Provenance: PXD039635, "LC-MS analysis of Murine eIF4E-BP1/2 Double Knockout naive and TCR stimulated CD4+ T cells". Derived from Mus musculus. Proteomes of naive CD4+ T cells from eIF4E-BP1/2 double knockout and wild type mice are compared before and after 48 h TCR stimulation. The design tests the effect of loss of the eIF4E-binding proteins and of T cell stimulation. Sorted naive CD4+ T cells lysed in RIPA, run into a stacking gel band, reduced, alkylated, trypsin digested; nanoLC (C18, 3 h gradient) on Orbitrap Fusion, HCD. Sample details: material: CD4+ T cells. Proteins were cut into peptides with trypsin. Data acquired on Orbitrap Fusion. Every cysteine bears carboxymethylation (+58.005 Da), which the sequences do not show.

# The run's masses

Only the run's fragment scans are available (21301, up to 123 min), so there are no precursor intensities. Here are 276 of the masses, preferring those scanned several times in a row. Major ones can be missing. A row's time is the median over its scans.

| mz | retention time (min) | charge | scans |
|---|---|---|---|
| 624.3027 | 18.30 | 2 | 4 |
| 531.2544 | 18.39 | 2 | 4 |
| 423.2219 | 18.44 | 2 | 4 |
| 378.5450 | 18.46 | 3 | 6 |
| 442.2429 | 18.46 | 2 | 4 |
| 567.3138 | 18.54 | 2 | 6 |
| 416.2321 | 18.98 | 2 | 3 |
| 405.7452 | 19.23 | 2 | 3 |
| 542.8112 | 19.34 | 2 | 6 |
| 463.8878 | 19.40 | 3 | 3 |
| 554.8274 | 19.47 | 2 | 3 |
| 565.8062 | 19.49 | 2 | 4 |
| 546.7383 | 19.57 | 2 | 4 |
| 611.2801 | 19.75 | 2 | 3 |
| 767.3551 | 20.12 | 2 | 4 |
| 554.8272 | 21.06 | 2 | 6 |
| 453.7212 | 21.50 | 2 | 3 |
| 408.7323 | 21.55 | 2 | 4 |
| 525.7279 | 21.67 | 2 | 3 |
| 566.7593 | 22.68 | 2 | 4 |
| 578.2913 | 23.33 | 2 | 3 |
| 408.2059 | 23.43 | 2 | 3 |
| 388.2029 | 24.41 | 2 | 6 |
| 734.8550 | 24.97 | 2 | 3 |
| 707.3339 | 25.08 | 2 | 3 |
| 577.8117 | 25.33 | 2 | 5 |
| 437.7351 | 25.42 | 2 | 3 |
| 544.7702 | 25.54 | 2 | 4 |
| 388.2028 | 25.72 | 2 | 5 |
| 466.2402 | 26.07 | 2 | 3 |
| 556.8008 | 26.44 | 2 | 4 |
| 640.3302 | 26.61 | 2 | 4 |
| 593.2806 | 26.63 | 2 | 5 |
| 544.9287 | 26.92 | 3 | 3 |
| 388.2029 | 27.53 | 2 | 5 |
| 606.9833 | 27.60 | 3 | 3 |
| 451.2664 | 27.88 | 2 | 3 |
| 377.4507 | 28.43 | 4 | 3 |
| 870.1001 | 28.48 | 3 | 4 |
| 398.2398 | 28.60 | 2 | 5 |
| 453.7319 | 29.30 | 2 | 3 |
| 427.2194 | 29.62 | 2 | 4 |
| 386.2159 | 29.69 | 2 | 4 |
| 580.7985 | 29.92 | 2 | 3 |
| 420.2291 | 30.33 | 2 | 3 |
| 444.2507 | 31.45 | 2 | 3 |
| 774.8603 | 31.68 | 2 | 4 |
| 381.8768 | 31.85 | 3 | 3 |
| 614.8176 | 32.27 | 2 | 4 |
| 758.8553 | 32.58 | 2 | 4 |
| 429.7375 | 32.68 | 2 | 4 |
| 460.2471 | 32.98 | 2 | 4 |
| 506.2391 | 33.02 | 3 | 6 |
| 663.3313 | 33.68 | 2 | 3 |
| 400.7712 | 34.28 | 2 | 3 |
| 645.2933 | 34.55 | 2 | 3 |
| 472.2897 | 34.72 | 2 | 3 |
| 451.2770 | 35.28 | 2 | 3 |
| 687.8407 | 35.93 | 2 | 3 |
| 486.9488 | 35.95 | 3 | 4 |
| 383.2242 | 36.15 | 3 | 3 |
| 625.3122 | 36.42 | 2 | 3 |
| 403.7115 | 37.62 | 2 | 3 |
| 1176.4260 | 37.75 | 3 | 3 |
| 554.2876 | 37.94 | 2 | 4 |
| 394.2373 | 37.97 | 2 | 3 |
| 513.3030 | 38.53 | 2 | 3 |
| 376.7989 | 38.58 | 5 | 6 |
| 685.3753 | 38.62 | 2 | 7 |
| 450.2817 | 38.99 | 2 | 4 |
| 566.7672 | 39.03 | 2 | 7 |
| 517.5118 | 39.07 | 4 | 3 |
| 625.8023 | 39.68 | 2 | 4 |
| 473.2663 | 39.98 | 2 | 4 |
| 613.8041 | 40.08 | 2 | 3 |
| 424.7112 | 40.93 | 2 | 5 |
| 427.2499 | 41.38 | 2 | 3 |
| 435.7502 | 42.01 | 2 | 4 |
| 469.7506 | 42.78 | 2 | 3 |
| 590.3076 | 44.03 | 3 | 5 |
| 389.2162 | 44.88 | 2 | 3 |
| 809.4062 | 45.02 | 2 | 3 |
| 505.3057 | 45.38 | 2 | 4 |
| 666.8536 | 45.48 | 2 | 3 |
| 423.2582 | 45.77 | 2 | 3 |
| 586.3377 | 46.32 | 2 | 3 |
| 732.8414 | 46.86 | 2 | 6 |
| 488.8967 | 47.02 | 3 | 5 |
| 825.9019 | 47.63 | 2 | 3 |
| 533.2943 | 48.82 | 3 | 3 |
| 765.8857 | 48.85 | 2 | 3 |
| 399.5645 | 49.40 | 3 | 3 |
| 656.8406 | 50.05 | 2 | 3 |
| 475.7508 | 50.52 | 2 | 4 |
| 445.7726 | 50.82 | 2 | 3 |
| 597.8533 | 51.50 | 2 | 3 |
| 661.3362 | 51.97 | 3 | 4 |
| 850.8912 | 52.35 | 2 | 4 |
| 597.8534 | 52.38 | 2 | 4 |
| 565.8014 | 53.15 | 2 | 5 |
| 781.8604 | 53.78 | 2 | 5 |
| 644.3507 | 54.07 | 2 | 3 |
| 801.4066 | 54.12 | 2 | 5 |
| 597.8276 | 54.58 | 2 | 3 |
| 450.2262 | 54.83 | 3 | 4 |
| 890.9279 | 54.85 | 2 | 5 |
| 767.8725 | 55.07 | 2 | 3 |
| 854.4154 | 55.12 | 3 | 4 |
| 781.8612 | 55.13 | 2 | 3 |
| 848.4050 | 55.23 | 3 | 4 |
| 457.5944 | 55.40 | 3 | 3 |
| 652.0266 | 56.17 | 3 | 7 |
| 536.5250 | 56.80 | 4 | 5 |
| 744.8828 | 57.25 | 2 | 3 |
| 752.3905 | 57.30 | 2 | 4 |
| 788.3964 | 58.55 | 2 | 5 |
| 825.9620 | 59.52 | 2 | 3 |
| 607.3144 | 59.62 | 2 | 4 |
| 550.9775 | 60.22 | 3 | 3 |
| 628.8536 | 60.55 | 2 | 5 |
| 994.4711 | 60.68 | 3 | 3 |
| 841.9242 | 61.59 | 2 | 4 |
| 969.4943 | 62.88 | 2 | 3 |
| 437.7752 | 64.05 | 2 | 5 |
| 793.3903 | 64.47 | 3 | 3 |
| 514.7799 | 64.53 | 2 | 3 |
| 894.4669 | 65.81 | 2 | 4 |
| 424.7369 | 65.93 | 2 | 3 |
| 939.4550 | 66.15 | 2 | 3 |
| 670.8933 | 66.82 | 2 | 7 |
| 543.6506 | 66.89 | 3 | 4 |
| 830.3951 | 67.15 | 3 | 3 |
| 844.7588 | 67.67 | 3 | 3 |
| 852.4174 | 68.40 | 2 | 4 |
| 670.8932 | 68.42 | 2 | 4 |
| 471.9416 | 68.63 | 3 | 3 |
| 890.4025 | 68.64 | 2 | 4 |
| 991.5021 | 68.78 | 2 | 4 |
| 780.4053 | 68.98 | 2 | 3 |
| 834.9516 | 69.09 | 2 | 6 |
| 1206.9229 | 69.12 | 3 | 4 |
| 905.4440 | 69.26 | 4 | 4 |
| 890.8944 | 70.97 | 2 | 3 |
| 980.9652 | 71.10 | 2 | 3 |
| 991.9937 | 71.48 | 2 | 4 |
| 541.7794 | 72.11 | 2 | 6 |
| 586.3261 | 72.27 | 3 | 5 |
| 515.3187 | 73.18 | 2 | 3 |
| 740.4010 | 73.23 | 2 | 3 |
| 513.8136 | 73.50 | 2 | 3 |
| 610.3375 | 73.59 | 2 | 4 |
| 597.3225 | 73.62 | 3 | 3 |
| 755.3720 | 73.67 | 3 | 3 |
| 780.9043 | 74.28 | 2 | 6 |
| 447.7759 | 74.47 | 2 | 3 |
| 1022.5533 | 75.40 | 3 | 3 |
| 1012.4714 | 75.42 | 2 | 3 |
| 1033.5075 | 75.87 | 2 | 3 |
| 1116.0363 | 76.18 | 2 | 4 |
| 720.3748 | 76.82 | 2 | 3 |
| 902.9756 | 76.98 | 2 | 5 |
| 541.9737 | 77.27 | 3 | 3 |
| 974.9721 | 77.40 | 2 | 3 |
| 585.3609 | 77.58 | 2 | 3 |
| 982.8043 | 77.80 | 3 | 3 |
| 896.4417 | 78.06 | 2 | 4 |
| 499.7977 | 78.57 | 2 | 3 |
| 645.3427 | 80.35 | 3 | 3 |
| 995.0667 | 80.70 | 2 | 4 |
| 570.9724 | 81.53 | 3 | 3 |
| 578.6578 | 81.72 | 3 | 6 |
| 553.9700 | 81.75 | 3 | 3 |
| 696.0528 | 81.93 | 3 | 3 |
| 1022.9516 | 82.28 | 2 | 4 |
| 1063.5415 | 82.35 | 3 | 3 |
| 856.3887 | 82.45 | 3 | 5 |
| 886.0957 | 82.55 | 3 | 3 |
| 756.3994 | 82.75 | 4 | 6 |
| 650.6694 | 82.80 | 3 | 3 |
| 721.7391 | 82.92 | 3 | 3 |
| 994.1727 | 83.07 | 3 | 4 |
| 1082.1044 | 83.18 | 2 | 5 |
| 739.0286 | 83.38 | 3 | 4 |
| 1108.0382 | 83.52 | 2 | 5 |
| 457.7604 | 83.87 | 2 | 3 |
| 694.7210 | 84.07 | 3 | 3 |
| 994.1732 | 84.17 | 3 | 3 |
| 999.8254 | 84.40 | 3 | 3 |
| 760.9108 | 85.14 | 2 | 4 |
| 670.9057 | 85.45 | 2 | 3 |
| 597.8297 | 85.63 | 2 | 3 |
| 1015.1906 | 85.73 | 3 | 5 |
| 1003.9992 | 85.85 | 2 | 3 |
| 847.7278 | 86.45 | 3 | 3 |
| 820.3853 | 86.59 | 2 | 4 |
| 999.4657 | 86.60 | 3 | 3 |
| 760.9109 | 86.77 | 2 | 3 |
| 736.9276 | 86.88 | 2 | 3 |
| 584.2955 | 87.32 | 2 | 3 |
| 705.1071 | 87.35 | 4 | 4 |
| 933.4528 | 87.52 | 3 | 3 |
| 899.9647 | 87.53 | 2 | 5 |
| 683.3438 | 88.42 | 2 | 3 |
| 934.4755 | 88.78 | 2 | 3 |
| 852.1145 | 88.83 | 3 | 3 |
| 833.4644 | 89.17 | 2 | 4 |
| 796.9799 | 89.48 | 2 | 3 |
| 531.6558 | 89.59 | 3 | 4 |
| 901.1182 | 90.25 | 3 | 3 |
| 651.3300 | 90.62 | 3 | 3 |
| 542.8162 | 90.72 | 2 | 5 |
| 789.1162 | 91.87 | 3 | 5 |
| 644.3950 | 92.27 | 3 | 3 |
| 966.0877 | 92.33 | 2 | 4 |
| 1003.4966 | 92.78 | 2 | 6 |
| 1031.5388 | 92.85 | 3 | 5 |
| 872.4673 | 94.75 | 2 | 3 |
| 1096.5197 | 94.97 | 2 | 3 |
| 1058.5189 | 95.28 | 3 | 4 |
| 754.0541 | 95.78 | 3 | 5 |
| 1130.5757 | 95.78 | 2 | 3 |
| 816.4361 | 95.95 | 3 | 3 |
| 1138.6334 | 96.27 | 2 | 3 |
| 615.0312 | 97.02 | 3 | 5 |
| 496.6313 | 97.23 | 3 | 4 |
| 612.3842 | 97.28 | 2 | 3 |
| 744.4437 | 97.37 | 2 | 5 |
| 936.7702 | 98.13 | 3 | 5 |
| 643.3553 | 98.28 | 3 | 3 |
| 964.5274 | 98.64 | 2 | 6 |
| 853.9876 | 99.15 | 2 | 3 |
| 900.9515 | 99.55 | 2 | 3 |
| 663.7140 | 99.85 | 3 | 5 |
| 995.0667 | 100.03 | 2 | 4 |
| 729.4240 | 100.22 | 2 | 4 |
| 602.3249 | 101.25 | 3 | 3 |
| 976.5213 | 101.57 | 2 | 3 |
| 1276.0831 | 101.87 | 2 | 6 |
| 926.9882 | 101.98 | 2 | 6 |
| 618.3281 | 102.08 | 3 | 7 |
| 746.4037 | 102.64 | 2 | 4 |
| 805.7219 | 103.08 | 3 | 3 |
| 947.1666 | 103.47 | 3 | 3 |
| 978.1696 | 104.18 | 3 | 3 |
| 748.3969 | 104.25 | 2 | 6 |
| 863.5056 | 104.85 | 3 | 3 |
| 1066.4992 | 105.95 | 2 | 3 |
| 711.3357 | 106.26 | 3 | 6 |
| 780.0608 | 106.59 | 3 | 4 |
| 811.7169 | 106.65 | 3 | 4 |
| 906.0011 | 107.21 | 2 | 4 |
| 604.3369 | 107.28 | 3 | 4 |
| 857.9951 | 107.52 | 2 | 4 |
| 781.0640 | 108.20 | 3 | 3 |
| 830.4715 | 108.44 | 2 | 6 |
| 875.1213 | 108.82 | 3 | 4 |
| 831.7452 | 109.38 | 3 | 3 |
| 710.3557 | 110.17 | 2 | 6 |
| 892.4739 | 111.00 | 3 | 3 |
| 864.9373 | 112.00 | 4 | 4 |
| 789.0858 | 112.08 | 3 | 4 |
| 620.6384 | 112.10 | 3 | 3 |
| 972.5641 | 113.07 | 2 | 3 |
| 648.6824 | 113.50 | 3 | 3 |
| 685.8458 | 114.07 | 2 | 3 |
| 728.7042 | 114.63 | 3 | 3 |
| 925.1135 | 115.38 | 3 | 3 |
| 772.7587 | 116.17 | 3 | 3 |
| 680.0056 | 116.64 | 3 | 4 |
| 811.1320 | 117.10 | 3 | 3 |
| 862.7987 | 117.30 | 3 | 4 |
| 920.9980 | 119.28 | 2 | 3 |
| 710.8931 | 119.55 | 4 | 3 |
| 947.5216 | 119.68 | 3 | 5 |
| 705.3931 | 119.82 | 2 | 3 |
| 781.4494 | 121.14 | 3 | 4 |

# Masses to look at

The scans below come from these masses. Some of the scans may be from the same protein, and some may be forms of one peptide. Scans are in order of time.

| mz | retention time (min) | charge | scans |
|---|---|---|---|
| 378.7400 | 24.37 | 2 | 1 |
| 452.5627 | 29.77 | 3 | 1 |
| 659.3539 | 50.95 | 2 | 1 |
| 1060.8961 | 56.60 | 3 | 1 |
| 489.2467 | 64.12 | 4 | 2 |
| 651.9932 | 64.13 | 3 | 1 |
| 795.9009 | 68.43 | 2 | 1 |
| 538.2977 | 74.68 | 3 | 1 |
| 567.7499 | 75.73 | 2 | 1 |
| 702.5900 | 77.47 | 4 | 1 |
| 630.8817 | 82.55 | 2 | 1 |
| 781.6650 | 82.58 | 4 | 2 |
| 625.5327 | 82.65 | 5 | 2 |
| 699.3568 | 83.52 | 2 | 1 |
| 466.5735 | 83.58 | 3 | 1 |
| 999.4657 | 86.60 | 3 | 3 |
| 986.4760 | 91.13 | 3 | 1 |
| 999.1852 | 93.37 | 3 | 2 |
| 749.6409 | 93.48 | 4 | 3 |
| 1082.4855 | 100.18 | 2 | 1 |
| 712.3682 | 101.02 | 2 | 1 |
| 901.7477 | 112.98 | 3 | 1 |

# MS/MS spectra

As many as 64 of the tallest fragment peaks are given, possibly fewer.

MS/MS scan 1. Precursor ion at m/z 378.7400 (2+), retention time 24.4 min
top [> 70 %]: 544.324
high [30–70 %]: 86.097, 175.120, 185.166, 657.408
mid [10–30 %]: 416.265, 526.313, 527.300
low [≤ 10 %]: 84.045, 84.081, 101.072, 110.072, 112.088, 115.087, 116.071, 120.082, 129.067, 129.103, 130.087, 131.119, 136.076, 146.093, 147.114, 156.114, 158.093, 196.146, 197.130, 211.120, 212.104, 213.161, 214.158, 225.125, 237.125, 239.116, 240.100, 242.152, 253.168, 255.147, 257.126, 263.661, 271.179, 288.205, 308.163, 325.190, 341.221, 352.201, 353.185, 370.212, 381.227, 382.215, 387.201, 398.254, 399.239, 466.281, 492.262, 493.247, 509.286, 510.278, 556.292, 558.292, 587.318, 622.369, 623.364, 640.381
Fragment ions:
y1 +R	175.120
y2 +L	288.205
y3 +Q	416.265
y5 +AG	544.324
y6 +L	657.408
b2 +VL	213.161
b4 +AG	341.221
y1-NH3	158.093
y2-NH3	271.179
y3-H2O	398.254
y3-NH3	399.239
y5-NH3	527.300
y6-NH3	640.381
a2	185.166
int AG	129.067
int QL-CO	214.158
int QL	242.152
int AGQ	257.126
int LAGQ	370.212
imm Q-NH3	84.045
imm L/I	86.097
imm Q	101.072
imm R-NH3	112.088
Putative peptide: VLAGQLR - 98%

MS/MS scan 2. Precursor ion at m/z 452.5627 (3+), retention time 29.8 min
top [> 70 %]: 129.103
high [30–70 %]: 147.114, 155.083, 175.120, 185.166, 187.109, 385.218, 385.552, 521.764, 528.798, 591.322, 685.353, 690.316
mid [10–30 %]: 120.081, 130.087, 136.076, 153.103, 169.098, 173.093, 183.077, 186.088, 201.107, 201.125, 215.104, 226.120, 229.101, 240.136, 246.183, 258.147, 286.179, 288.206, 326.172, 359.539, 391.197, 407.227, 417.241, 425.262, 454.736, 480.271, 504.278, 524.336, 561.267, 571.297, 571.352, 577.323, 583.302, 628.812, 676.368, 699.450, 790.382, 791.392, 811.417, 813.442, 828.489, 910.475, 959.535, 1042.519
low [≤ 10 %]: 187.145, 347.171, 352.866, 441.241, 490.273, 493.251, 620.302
Fragment ions:
y1 +R	175.120
y2 +L	288.206
y3 +H	425.262
y4 +V	524.336
y5 +C	685.353
y6 +K	813.442
y6(2+)	407.227
y8(2+) +GD	493.251
y9 +G	1042.519
y9(2+)	521.764
y10(2+) +V	571.297
y11(2+) +D	628.812
b2 +VD	215.104
y7-H2O	910.475
y11-NH3(2+)	620.302
a2	187.109
a3	286.179
Putative peptide: VDVGGDKCVHLR - 99%
Likely co-fragmented peptide: EAPPMEKPEVVK (3+), giving y1 147.114, y2 246.183, y5 571.352, y6 699.450, y7 828.489, y8 959.535

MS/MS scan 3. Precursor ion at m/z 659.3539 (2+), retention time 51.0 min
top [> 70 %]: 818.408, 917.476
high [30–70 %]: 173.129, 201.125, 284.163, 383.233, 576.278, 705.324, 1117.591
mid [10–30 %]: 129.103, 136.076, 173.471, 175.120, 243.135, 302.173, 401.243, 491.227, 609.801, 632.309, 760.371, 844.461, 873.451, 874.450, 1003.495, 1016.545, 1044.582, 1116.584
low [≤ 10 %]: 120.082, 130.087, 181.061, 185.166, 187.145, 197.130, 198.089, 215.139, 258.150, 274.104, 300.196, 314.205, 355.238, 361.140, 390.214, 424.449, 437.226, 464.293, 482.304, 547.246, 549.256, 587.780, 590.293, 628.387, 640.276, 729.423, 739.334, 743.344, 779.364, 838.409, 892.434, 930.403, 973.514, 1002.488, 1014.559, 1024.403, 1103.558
Fragment ions:
y1 +R	175.120
y3 +NT	390.214
y5 +GE	576.278
y6 +E	705.324
y7 +L	818.408
y8 +V	917.476
y9 +V	1016.545
y10 +T	1117.591
b2 +SI	201.125
b3 +T	302.173
b4 +V	401.243
b3-H2O	284.163
b4-H2O	383.233
b5-H2O	482.304
a2	173.129
int IT-CO	187.145
int IT-H2O	197.130
int IT	215.139
int LE	243.135
int TVV	300.196
Putative peptide: SITVVLEGENTR - 99%

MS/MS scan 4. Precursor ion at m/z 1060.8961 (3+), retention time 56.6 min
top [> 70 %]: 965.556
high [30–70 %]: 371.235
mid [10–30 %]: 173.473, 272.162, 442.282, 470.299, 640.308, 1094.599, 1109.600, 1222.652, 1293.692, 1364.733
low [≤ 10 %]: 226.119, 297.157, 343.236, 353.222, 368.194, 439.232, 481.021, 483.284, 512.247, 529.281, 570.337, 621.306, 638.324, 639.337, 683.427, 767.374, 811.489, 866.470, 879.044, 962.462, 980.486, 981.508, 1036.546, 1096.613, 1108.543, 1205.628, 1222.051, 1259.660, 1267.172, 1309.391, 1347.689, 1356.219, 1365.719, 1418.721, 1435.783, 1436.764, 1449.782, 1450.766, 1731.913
Fragment ions:
y4	442.282
y5 +Q	570.337
y6 +I	683.427
y7 +Q	811.489
y9 +PG	965.556
y9(2+)	483.284
y10 +E	1094.599
y11 +Q	1222.652
y12 +A	1293.692
y13 +A	1364.733
y14 +A	1435.783
y17 +PQA	1731.913
y17(2+)	866.470
y21(2+)	1036.546
y27(2+)	1356.219
b3 +TAV	272.162
b4 +V	371.235
b5 +V	470.299
b11	1109.600
b15	1449.782
y11-NH3	1205.628
y13-NH3	1347.689
y14-NH3	1418.721
b4-H2O	353.222
b13-H2O	1259.660
a4	343.236
int PQ	226.119
int AQP	297.157
int AQPA	368.194
int PQAAA	439.232
int PQSQA	512.247
int PQSQAQ	640.308
Putative peptide: TAVVVPQSQAQPATAPQAAAAQEPGQIQAPVR - 90%

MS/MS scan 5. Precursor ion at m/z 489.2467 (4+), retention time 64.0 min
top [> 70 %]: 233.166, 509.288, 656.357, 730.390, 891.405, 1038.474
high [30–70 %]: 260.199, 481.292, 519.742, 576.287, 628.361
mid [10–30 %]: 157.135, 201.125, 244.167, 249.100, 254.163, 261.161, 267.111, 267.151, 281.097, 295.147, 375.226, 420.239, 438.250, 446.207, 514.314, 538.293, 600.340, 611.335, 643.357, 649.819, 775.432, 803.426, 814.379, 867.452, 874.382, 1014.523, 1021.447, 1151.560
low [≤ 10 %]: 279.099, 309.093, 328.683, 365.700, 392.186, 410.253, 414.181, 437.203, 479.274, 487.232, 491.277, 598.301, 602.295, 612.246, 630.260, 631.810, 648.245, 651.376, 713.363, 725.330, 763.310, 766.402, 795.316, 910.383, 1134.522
Fragment ions:
y2 +PK	244.167
y4 +NR	514.314
y5 +E	643.357
y6 +S	730.390
y6(2+)	365.700
y7 +C	891.405
y7(2+)	446.207
y8 +F	1038.474
y8(2+)	519.742
y9 +L	1151.560
y9(2+)	576.287
y10(2+) +F	649.819
b2 +RP	254.163
b4 +PS	438.250
b5 +A	509.288
b6 +F	656.357
b6(2+)	328.683
b7 +F	803.426
y6-NH3	713.363
y7-NH3	874.382
y7-H2O(2+)	437.203
y8-NH3	1021.447
b4-H2O	420.239
b5-H2O	491.277
a4	410.253
a5	481.292
a6	628.361
a7	775.432
int FL-CO	233.166
int FL	261.161
int FF-CO	267.151
int FC-CO	281.097
int FF	295.147
int FC	309.093
int SENR	487.232
Putative peptide: RPPSAFFLFCSENRPK - 99%

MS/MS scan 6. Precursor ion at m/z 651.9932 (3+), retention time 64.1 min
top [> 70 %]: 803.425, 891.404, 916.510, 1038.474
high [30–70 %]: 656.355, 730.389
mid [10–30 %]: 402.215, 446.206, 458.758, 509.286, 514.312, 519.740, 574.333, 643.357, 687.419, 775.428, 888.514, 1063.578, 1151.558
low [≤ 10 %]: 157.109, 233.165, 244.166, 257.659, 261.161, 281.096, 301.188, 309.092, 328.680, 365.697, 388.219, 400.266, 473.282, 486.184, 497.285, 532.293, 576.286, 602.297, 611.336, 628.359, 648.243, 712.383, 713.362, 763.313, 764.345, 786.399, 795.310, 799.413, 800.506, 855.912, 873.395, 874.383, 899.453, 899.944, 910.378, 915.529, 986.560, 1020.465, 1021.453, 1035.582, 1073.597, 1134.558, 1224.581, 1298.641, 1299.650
The same neutral mass as scan 5, at another charge and at about the same time. Recurring here: scan 5's y6, y6(2+), y7, y7(2+), y8, y8(2+), y9 and y9(2+).
Fragment ions:
y2 +PK	244.166
y3 +R	400.266
y4 +N	514.312
y4(2+)	257.659
y5 +E	643.357
y6 +S	730.389
y6(2+)	365.697
y7 +C	891.404
y7(2+)	446.206
y8 +F	1038.474
y8(2+)	519.740
y9 +L	1151.558
y9(2+)	576.286
b5	509.286
b6 +F	656.355
b6(2+)	328.680
b7 +F	803.425
b7(2+)	402.215
b8 +L	916.510
b8(2+)	458.758
b9 +F	1063.578
b9(2+)	532.293
b14(2+)	855.912
y4-NH3	497.285
y6-H2O	712.383
y6-NH3	713.362
y7-H2O	873.395
y7-NH3	874.383
y8-H2O	1020.465
y8-NH3	1021.453
b7-NH3	786.399
a6	628.359
a7	775.428
a8	888.514
a9	1035.582
int FL-CO	233.165
int FL	261.161
int FC-CO	281.096
int FC	309.092
Putative peptide: RPPSAFFLFCSENRPK - 99%

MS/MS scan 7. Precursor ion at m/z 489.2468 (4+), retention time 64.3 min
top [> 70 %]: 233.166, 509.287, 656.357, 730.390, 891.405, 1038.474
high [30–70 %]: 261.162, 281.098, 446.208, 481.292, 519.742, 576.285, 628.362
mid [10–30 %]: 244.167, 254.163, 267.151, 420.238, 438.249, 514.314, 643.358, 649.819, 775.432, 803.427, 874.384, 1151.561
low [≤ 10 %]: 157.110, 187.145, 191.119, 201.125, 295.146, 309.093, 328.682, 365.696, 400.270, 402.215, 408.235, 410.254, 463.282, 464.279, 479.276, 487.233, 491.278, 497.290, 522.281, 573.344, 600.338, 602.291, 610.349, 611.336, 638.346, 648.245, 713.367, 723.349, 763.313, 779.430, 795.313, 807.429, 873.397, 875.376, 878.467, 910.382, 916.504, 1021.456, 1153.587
Same neutral mass as scan 6, in a different charge state and at about the same time. Shared peaks include scan 6's y6, y6(2+), y7, y7(2+), y8, y8(2+), y9 and y9(2+).
Fragment ions:
y2 +PK	244.167
y3 +R	400.270
y4 +N	514.314
y5 +E	643.358
y6 +S	730.390
y6(2+)	365.696
y7 +C	891.405
y7(2+)	446.208
y8 +F	1038.474
y8(2+)	519.742
y9 +L	1151.561
y9(2+)	576.285
y10(2+) +F	649.819
y11(2+) +F	723.349
b2 +RP	254.163
b4 +PS	438.249
b5 +A	509.287
b6 +F	656.357
b6(2+)	328.682
b7 +F	803.427
b7(2+)	402.215
b8 +L	916.504
y4-NH3	497.290
y6-NH3	713.367
y7-H2O	873.397
y7-NH3	874.384
y8-NH3	1021.456
b4-H2O	420.238
b5-H2O	491.278
b6-H2O	638.346
a4	410.254
a5	481.292
a6	628.362
a7	775.432
int FL-CO	233.166
int FL	261.162
int FF-CO	267.151
int FC-CO	281.098
int FF	295.146
int FC	309.093
int FFL	408.235
int SENR	487.233
Putative peptide: RPPSAFFLFCSENRPK - 99%

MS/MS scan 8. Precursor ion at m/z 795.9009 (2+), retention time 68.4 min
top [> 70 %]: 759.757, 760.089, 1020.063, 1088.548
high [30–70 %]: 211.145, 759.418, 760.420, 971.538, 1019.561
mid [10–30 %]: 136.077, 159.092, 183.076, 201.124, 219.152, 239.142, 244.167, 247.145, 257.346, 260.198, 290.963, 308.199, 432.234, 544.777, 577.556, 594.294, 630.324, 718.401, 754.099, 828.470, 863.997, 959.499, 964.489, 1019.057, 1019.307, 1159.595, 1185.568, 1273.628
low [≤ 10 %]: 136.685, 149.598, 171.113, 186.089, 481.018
Fragment ions:
y6	718.401
y10	1088.548
y10(2+)	544.777
y11 +A	1159.595
y12 +N	1273.628
b2 +VF	247.145
a2	219.152
Putative peptide: VFANAPDSACVIGLR - 90%

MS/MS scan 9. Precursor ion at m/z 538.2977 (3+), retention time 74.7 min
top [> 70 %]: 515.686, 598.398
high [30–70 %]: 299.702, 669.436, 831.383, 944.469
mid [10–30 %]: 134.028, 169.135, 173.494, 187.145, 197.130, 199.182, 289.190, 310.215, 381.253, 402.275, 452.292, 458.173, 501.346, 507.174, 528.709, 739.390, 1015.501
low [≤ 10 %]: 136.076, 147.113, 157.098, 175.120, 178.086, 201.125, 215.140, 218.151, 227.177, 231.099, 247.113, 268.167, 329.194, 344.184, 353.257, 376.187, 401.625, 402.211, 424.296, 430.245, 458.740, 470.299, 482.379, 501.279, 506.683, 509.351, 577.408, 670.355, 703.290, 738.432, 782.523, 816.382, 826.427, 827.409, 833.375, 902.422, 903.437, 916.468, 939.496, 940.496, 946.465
Fragment ions:
y1 +K	147.113
y2 +A	218.151
y3 +A	289.190
y4 +L	402.275
y5 +V	501.346
y6 +P	598.398
y6(2+)	299.702
y7 +A	669.436
y8 +I	782.523
b5	509.351
b6 +C	670.355
b7 +C	831.383
b8 +I	944.469
b9 +A	1015.501
y2-NH3	201.125
a8	916.468
int PV-CO	169.135
int PV	197.130
int PIG	268.167
int PVL	310.215
int PIGL	381.253
int PVLAA	452.292
int PIGLCC	703.290
Putative peptide: KPIGLCCIAPVLAAK - 99%

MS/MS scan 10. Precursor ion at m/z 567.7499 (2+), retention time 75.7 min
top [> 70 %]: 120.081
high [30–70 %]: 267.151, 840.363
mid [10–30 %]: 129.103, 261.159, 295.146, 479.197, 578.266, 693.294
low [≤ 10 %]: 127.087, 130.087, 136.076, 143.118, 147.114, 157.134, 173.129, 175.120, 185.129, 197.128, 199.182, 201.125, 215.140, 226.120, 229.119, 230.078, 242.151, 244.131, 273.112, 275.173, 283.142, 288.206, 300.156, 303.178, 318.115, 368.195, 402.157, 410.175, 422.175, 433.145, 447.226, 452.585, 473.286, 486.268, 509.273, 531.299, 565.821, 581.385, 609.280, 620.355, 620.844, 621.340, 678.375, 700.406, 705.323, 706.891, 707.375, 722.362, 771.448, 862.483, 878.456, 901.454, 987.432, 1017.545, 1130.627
Fragment ions:
y1 +K	147.114
y2 +N	261.159
y3 +C	422.175
y4 +G	479.197
y5 +V	578.266
y6 +D	693.294
y7 +F	840.363
y8 +F	987.432
b2 +FF	295.146
y1-H2O	129.103
y1-NH3	130.087
y2-NH3	244.131
a2	267.151
int VGC	318.115
int FFD	410.175
int DVGC	433.145
imm F	120.081
Putative peptide: FFFDVGCNK - 99%

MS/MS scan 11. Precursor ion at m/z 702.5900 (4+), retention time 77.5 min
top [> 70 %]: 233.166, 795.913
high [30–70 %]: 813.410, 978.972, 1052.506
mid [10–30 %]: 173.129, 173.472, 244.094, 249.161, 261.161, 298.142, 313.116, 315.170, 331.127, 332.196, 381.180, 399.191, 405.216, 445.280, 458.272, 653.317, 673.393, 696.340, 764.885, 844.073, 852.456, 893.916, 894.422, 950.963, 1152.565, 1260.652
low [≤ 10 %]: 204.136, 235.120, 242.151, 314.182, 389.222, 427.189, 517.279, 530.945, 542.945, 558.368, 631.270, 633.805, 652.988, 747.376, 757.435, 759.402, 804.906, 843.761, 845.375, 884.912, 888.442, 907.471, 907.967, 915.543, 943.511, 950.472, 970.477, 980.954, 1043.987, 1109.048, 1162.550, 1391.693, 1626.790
Fragment ions:
y2 +GK	204.136
y3 +Q	332.196
y4 +I	445.280
y5 +L	558.368
y6 +D	673.393
y8 +NK	915.543
y8(2+)	458.272
y11 +TED	1260.652
y12 +M	1391.693
y13(2+) +H	764.885
y14(2+) +P	813.410
y15(2+) +C	893.916
y16(2+) +L	950.472
y17(2+) +G	978.972
y17(3+)	652.988
y18(2+) +F	1052.506
y19(2+) +I	1109.048
y20(2+) +S	1152.565
b2 +FI	261.161
b3 +Q	389.222
y3-NH3	315.170
y14-NH3(2+)	804.906
y15-H2O(2+)	884.912
y18-NH3(2+)	1043.987
a2	233.166
int PH	235.120
int IQ	242.151
int QD	244.094
int QDS-H2O	313.116
int QDS	331.127
int SIFG	405.216
y17(3+) 13C	653.317
y15(2+) 13C	894.422
Putative peptide: FIQDSIFGLCPHMTEDNKDLIQGK - 99%

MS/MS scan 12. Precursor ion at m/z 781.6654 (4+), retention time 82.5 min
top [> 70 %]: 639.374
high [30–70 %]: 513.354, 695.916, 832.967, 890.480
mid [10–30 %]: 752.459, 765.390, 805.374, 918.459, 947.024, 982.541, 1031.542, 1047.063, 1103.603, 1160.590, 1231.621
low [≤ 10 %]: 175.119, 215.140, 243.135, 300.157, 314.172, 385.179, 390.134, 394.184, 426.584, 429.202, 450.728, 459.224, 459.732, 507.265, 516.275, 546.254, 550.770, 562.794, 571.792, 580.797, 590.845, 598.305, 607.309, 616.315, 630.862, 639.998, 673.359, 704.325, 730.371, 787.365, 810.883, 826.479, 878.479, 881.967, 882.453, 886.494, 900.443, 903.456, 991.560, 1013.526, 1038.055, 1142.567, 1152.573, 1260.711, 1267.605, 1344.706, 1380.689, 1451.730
Fragment ions:
y1 +R	175.119
y4 +KPL	513.354
y7 +PTD	826.479
y10(2+) +PTR	590.845
y11(2+) +P	639.374
y11(3+)	426.584
y12(2+) +L	695.916
y13(2+) +I	752.459
y14(2+) +C	832.967
y15(2+) +D	890.480
y16(2+) +L	947.024
y17(2+) +A	982.541
y18(2+) +E	1047.063
y19(2+) +L	1103.603
b5	459.224
b6 +S	546.254
b8 +GT	704.325
b9 +T	805.374
b10 +L	918.459
b10(2+)	459.732
b11 +L	1031.542
b11(2+)	516.275
b12 +E	1160.590
b12(2+)	580.797
b13 +A	1231.621
b13(2+)	616.315
b14 +L	1344.706
b15(2+) +D	730.371
b16(2+) +C	810.883
y11-NH3	1260.711
y11-NH3(2+)	630.862
y15-NH3(2+)	881.967
y18-H2O(2+)	1038.055
b9-H2O	787.365
b9-H2O(2+)	394.184
b10-H2O	900.443
b10-H2O(2+)	450.728
b11-H2O	1013.526
b11-H2O(2+)	507.265
b12-H2O	1142.567
b12-H2O(2+)	571.792
b13-H2O(2+)	607.309
int TL	215.140
int LE	243.135
int ALD	300.157
int LEA	314.172
int LDC	390.134
int EALD	429.202
Putative peptide: KDGSASGTTLLEALDCILPPTRPTDKPLR - 99%

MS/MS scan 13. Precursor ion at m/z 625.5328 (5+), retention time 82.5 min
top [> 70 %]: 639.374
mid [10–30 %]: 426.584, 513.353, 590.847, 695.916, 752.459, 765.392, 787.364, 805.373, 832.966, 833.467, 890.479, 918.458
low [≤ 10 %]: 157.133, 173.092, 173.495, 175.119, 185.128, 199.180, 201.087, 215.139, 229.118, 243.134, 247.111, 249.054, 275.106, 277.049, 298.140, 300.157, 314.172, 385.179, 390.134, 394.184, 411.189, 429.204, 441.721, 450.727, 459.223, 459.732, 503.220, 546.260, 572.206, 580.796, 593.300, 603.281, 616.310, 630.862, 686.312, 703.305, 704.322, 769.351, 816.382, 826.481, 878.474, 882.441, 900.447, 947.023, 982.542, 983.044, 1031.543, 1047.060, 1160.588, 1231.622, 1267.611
Same neutral mass as scan 12, in a different charge state and at about the same time. The peaks in common include scan 12's y11(3+), y12(2+), y13(2+), y14(2+), y15(2+), y16(2+), y17(2+) and y18(2+).
Fragment ions:
y1 +R	175.119
y4 +KPL	513.353
y7 +PTD	826.481
y10(2+) +PTR	590.847
y11(2+) +P	639.374
y11(3+)	426.584
y12(2+) +L	695.916
y13(2+) +I	752.459
y14(2+) +C	832.966
y15(2+) +D	890.479
y16(2+) +L	947.023
y17(2+) +A	982.542
y18(2+) +E	1047.060
b5	459.223
b6 +S	546.260
b7 +G	603.281
b8 +T	704.322
b9 +T	805.373
b10 +L	918.458
b10(2+)	459.732
b11 +L	1031.543
b12 +E	1160.588
b12(2+)	580.796
b13 +A	1231.622
b13(2+)	616.310
y11-NH3(2+)	630.862
b8-H2O	686.312
b9-H2O	787.364
b9-H2O(2+)	394.184
b10-H2O	900.447
b10-H2O(2+)	450.727
int AL-CO	157.133
int EA-CO	173.092
int AL	185.128
int EA	201.087
int TL	215.139
int LD	229.118
int LE	243.134
int CI-CO	247.111
int DC-CO	249.054
int CI	275.106
int DC	277.049
int ALD	300.157
int LEA	314.172
int LDC	390.134
int LDCI	503.220
y14(2+) 13C	833.467
y17(2+) 13C	983.044
Putative peptide: KDGSASGTTLLEALDCILPPTRPTDKPLR - 99%

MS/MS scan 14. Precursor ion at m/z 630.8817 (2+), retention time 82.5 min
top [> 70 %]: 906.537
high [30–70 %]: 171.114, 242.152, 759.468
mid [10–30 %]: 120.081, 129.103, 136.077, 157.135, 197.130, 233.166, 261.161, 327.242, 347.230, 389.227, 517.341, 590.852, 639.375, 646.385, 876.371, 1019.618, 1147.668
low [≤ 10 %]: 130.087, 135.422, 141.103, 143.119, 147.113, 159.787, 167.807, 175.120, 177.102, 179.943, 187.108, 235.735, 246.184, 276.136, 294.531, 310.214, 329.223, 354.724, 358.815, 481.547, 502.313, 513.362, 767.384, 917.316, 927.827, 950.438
Fragment ions:
y1 +K	147.113
y2 +V	246.184
y3 +T	347.230
y5 +GI	517.341
y6 +E	646.385
y7 +L	759.468
y8 +F	906.537
y9 +I	1019.618
y11 +GA	1147.668
b2 +LG	171.114
b3 +A	242.152
b5 +IF	502.313
y1-H2O	129.103
y1-NH3	130.087
y3-H2O	329.223
a2	143.119
int IF-CO	233.166
int IF	261.161
imm F	120.081
Putative peptide: LGAIFLEGITVK - 99%

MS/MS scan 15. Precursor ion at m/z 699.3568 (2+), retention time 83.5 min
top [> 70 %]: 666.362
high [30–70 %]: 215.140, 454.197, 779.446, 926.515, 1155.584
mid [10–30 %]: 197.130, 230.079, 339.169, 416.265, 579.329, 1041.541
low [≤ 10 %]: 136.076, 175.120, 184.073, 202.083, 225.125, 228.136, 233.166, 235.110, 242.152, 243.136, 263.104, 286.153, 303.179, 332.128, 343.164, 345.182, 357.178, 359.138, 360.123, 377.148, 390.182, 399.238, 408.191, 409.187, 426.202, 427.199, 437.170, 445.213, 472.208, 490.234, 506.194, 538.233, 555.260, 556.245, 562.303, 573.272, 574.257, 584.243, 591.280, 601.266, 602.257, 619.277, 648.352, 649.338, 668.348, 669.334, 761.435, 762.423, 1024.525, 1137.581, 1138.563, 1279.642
Fragment ions:
y1 +R	175.120
y2 +Q	303.179
y3 +L	416.265
y4 +Y	579.329
y5 +S	666.362
y6 +I	779.446
y7 +F	926.515
y8 +D	1041.541
y9 +N	1155.584
b2 +EL	243.136
b3 +N	357.178
b4 +D	472.208
b5 +F	619.277
y2-NH3	286.153
y3-NH3	399.238
y4-NH3	562.303
y5-H2O	648.352
y5-NH3	649.338
y6-H2O	761.435
y6-NH3	762.423
y8-NH3	1024.525
y9-H2O	1137.581
y9-NH3	1138.563
b2-H2O	225.125
b3-H2O	339.169
b4-H2O	454.197
b5-H2O	601.266
a2	215.140
a5	591.280
int ND-CO	202.083
int LN	228.136
int ND	230.079
int DF-CO	235.110
int LQ	242.152
int DF	263.104
int LND	343.164
int NDF	377.148
int LNDF	490.234
imm Y	136.076
Putative peptide: ELNDFISYLQR - 99%

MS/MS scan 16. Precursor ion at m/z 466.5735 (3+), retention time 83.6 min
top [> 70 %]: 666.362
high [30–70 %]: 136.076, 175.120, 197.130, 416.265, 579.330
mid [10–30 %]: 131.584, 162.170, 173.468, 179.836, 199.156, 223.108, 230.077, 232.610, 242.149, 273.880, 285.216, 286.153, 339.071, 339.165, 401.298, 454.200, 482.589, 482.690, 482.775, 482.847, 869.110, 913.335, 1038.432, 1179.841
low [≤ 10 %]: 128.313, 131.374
Same neutral mass as scan 15, at another charge and at about the same time. Recurring here: scan 15's y1, y3, y4 and y5.
Fragment ions:
y1 +R	175.120
y3 +LQ	416.265
y4 +Y	579.330
y5 +S	666.362
y2-NH3	286.153
b3-H2O	339.165
b4-H2O	454.200
int ND	230.077
int LQ	242.149
imm Y	136.076
Putative peptide: ELNDFISYLQR - 90%

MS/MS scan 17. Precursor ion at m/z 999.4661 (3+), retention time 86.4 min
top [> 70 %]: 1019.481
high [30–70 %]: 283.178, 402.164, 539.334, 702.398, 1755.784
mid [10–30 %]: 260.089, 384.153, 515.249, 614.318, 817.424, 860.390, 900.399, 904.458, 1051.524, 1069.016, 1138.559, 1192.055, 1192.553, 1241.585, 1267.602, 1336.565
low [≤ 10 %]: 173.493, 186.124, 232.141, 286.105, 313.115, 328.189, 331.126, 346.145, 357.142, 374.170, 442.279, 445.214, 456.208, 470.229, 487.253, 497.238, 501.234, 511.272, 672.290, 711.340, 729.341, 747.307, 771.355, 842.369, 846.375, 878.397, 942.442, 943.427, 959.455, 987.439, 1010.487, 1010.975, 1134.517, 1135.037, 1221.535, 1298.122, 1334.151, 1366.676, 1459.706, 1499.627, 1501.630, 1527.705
Fragment ions:
y2 +GR	232.141
y4 +PL	442.279
y5 +P	539.334
y6 +Y	702.398
y7 +D	817.424
y8 +S	904.458
y9 +F	1051.524
y10 +S	1138.559
y11 +E	1267.602
y12 +V	1366.676
y15 +PMC	1755.784
y15(2+)	878.397
y16(2+) +K	942.442
y18(2+) +PG	1019.481
y19(2+) +V	1069.016
y21(2+) +DM	1192.055
y22(2+) +V	1241.585
y23(2+) +I	1298.122
b3 +SGD	260.089
b4 +A	331.126
b5 +A	402.164
b6 +I	515.249
b7 +V	614.318
b8 +D	729.341
b9 +M	860.390
b10 +V	959.455
y18-NH3(2+)	1010.975
b4-H2O	313.115
b5-H2O	384.153
b6-H2O	497.238
b8-H2O	711.340
b9-H2O	842.369
a5	374.170
a6	487.253
int GK	186.124
int PGK	283.178
int IVD	328.189
int VDM	346.145
int VDMV	445.214
int PGKPM	511.272
int PGKPMC	672.290
y21(2+) 13C	1192.553
Putative peptide: SGDAAIVDMVPGKPMCVESFSDYPPLGR - 99%

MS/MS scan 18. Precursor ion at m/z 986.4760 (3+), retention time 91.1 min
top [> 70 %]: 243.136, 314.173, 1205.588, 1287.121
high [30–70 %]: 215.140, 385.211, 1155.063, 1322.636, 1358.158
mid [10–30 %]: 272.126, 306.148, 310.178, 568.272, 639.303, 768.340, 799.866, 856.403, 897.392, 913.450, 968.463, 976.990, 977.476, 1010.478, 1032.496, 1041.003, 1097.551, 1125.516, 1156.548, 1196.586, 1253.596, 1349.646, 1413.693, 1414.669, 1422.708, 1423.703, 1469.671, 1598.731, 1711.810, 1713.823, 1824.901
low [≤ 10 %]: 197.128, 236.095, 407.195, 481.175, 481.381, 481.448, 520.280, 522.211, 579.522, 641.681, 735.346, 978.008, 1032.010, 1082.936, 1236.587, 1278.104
Fragment ions:
y2 +YK	310.178
y4 +EE	568.272
y5 +A	639.303
y6 +E	768.340
y7 +E	897.392
y8 +L	1010.478
y9 +D	1125.516
y10 +K	1253.596
y12 +SE	1469.671
y12(2+)	735.346
y13 +E	1598.731
y13(2+)	799.866
y14 +L	1711.810
y14(2+)	856.403
y15 +I	1824.901
y16(2+) +Q	976.990
y17(2+) +Q	1041.003
y18(2+) +L	1097.551
y19(2+) +D	1155.063
y20(2+) +T	1205.588
y21(2+) +Y	1287.121
y22(2+) +A	1322.636
y23(2+) +A	1358.158
b2 +LE	243.136
b3 +A	314.173
b4 +A	385.211
y10-NH3	1236.587
y16-NH3(2+)	968.463
y17-H2O(2+)	1032.010
y17-NH3(2+)	1032.496
y20-H2O(2+)	1196.586
y21-H2O(2+)	1278.104
y23-NH3(2+)	1349.646
y24-H2O(2+)	1413.693
a2	215.140
int EAA	272.126
int AAY	306.148
int AAYT	407.195
Putative peptide: LEAAYTDLQQILESEKDLEEAEEYK - 99%

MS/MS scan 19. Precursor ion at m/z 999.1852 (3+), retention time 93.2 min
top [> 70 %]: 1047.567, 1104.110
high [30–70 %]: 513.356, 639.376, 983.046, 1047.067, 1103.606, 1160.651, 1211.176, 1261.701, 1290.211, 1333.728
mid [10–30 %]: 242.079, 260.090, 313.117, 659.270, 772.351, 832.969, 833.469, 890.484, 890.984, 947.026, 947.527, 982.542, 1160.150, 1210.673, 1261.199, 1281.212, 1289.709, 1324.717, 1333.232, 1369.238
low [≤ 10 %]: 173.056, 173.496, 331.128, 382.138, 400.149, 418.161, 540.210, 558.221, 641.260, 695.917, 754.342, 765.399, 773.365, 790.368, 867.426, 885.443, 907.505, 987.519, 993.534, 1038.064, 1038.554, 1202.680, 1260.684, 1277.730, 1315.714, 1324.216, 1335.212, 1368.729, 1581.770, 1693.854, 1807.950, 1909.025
Relative to scan 13, this peptide measures about 128.09 Da lighter. Recurring here: that scan's y4, y11(2+), y12(2+), y14(2+), y15(2+), y16(2+), y17(2+) and y18(2+). Shifted by that mass: scan 13's b5 to 331.128 (b4 here), b6 to 418.161 (b5 here), b10 to 790.368 (b9 here).
Fragment ions:
y4	513.356
y11	1277.730
y11(2+)	639.376
y12(2+) +L	695.917
y14(2+) +CI	832.969
y15(2+) +D	890.484
y16(2+) +L	947.026
y17(2+) +A	982.542
y18(2+) +E	1047.067
y19(2+) +L	1103.606
y20(2+) +L	1160.150
y21(2+) +T	1210.673
y22(2+) +T	1261.199
y23(2+) +G	1289.709
y24(2+) +S	1333.232
b2 +DG	173.056
b3 +S	260.090
b4 +A	331.128
b5 +S	418.161
b9	790.368
y18-H2O(2+)	1038.064
y18-NH3(2+)	1038.554
y24-H2O(2+)	1324.216
y24-NH3(2+)	1324.717
b3-H2O	242.079
b4-H2O	313.117
b5-H2O	400.149
b7-H2O	558.221
b8-H2O	659.270
b9-H2O	772.351
b10-H2O	885.443
y14(2+) 13C	833.469
y15(2+) 13C	890.984
y17(2+) 13C	983.046
y18(2+) 13C	1047.567
y19(2+) 13C	1104.110
y23(2+) 13C	1290.211
Putative peptide: DGSASGTTLLEALDCILPPTRPTDKPLR - 99%

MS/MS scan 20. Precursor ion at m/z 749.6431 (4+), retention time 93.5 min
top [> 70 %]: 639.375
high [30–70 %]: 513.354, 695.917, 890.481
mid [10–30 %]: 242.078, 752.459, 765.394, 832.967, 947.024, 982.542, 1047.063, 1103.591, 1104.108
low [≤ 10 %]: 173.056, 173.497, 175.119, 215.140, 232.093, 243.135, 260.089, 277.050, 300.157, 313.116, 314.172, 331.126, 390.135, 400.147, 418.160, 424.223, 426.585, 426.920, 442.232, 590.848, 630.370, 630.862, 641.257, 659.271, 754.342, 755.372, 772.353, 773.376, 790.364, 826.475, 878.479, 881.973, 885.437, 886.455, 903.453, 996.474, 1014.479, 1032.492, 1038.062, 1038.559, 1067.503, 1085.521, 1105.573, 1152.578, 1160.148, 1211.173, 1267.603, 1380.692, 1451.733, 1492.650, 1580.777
Same neutral mass as scan 19, at another charge and at about the same time. Shared peaks include that scan's y11(2+), y12(2+), y14(2+), y15(2+), y16(2+), y17(2+), y18(2+) and y20(2+).
Fragment ions:
y1 +R	175.119
y4 +KPL	513.354
y10(2+)	590.848
y11(2+) +P	639.375
y11(3+)	426.585
y12(2+) +L	695.917
y13(2+) +I	752.459
y14(2+) +C	832.967
y15(2+) +D	890.481
y16(2+) +L	947.024
y17(2+) +A	982.542
y18(2+) +E	1047.063
y20(2+) +LL	1160.148
b2 +DG	173.056
b3 +S	260.089
b4 +A	331.126
b5 +S	418.160
b9	790.364
b10 +L	903.453
b11 +E	1032.492
b15	1492.650
y11-H2O(2+)	630.370
y11-NH3(2+)	630.862
y15-NH3(2+)	881.973
y18-H2O(2+)	1038.062
y18-NH3(2+)	1038.559
b3-H2O	242.078
b4-H2O	313.116
b5-H2O	400.147
b8-H2O	659.271
b9-H2O	772.353
b10-H2O	885.437
b11-H2O	1014.479
b12-H2O	1085.521
a3	232.093
int TL	215.140
int LE	243.135
int DC	277.050
int ALD	300.157
int LEA	314.172
int LDC	390.135
int PTDK	442.232
y11(3+) 13C	426.920
Putative peptide: DGSASGTTLLEALDCILPPTRPTDKPLR - 98%

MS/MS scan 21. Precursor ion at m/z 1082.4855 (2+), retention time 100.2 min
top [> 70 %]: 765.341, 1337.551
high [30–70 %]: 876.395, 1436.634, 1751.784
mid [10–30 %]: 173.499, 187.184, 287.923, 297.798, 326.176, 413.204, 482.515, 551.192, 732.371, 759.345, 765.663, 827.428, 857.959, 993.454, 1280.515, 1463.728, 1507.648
Fragment ions:
y6	765.341
y8 +LD	993.454
y11 +GDD	1280.515
y12 +G	1337.551
y13 +V	1436.634
y14 +A	1507.648
y16 +PF	1751.784
y16(2+)	876.395
b3 +DPL	326.176
b4 +S	413.204
b8	827.428
Putative peptide: DPLSPFAVGGDDLDPFGCQR - 90%

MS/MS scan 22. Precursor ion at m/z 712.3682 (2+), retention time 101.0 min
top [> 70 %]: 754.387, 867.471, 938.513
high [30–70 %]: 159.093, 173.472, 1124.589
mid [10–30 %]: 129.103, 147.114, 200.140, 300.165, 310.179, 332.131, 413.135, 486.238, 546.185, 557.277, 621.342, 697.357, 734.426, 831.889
Fragment ions:
y1 +K	147.114
y2 +Y	310.179
y5 +CLL	697.357
y6 +G	754.387
y7 +L	867.471
y8 +A	938.513
y9 +W	1124.589
b4	486.238
b5 +A	557.277
y1-H2O	129.103
int LGC	332.131
imm W	159.093
Putative peptide: ADIWALGCLLYK - 99%

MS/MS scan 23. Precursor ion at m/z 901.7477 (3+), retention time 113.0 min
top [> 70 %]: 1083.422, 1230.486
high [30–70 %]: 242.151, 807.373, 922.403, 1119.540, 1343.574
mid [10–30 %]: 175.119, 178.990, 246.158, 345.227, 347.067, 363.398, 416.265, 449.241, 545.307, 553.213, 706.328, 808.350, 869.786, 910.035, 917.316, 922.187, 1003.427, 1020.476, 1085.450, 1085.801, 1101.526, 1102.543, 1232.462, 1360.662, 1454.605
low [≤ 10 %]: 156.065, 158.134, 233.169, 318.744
Fragment ions:
y1 +R	175.119
y2 +A	246.158
y3 +V	345.227
y4 +A	416.265
y5 +E	545.307
y6 +C	706.328
y7 +T	807.373
y8 +D	922.403
y9 +C	1083.422
y10 +F	1230.486
y11 +I	1343.574
b2 +LQ	242.151
b9	1020.476
b10 +V	1119.540
y12-NH3	1454.605
b10-H2O	1101.526
Putative peptide: LQTGFTENEVLQIFCDTCEAVAR - 99%

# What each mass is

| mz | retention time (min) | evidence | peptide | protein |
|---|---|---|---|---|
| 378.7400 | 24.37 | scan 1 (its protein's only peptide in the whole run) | VLAGQLR | Rmi2 (rests on one peptide) |
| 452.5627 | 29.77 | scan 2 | VDVGGDKCVHLR | Cstb |
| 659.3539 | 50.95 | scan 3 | SITVVLEGENTR | Mcm7 |
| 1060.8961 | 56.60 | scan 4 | TAVVVPQSQAQPATAPQAAAAQEPGQIQAPVR | Aak1 |
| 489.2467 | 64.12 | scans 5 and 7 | RPPSAFFLFCSENRPK | Hmgb2 |
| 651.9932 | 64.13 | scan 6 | RPPSAFFLFCSENRPK | Hmgb2 |
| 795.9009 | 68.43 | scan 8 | VFANAPDSACVIGLR | Pfkl |
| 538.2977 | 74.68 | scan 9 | KPIGLCCIAPVLAAK | Gatd3 |
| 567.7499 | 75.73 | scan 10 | FFFDVGCNK | Purb |
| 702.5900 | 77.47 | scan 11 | FIQDSIFGLCPHMTEDNKDLIQGK | Pdia3 |
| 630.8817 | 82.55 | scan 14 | LGAIFLEGITVK | Rngtt |
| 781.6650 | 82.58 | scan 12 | KDGSASGTTLLEALDCILPPTRPTDKPLR | Eef1a1 |
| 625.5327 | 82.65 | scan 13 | KDGSASGTTLLEALDCILPPTRPTDKPLR | Eef1a1 |
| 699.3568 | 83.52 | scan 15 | ELNDFISYLQR | Pdia3 |
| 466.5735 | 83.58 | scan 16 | ELNDFISYLQR | Pdia3 |
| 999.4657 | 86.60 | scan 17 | SGDAAIVDMVPGKPMCVESFSDYPPLGR | Eef1a1 |
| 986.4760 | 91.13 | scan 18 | LEAAYTDLQQILESEKDLEEAEEYK | Tbca |
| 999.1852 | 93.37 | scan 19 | DGSASGTTLLEALDCILPPTRPTDKPLR | Eef1a1 |
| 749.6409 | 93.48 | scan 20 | DGSASGTTLLEALDCILPPTRPTDKPLR | Eef1a1 |
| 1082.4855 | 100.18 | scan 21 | DPLSPFAVGGDDLDPFGCQR | Psmf1 |
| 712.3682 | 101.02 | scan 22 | ADIWALGCLLYK | Aak1 (or a close relative) |
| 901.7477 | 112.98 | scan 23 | LQTGFTENEVLQIFCDTCEAVAR | Aak1 |

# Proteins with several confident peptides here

- Scans 4, 22 and 23: 3 peptides of AP2-associated protein kinase 1 (Aak1, Q3UHJ0). These scans cover residues 142-164, 243-254 and 565-596 of its 959 residues. 1 of the peptides could also come from a close relative.
- Scans 11, 15 and 16: 2 peptides of Protein disulfide-isomerase A3 (Pdia3, P27773). These scans cover residues 235-258 and 472-482 of its 505 residues.
- Scans 12, 13, 17, 19 and 20: 3 peptides of Elongation factor 1-alpha 1 (Eef1a1, P10126). These scans cover residues 219-247 and 396-423 of its 462 residues.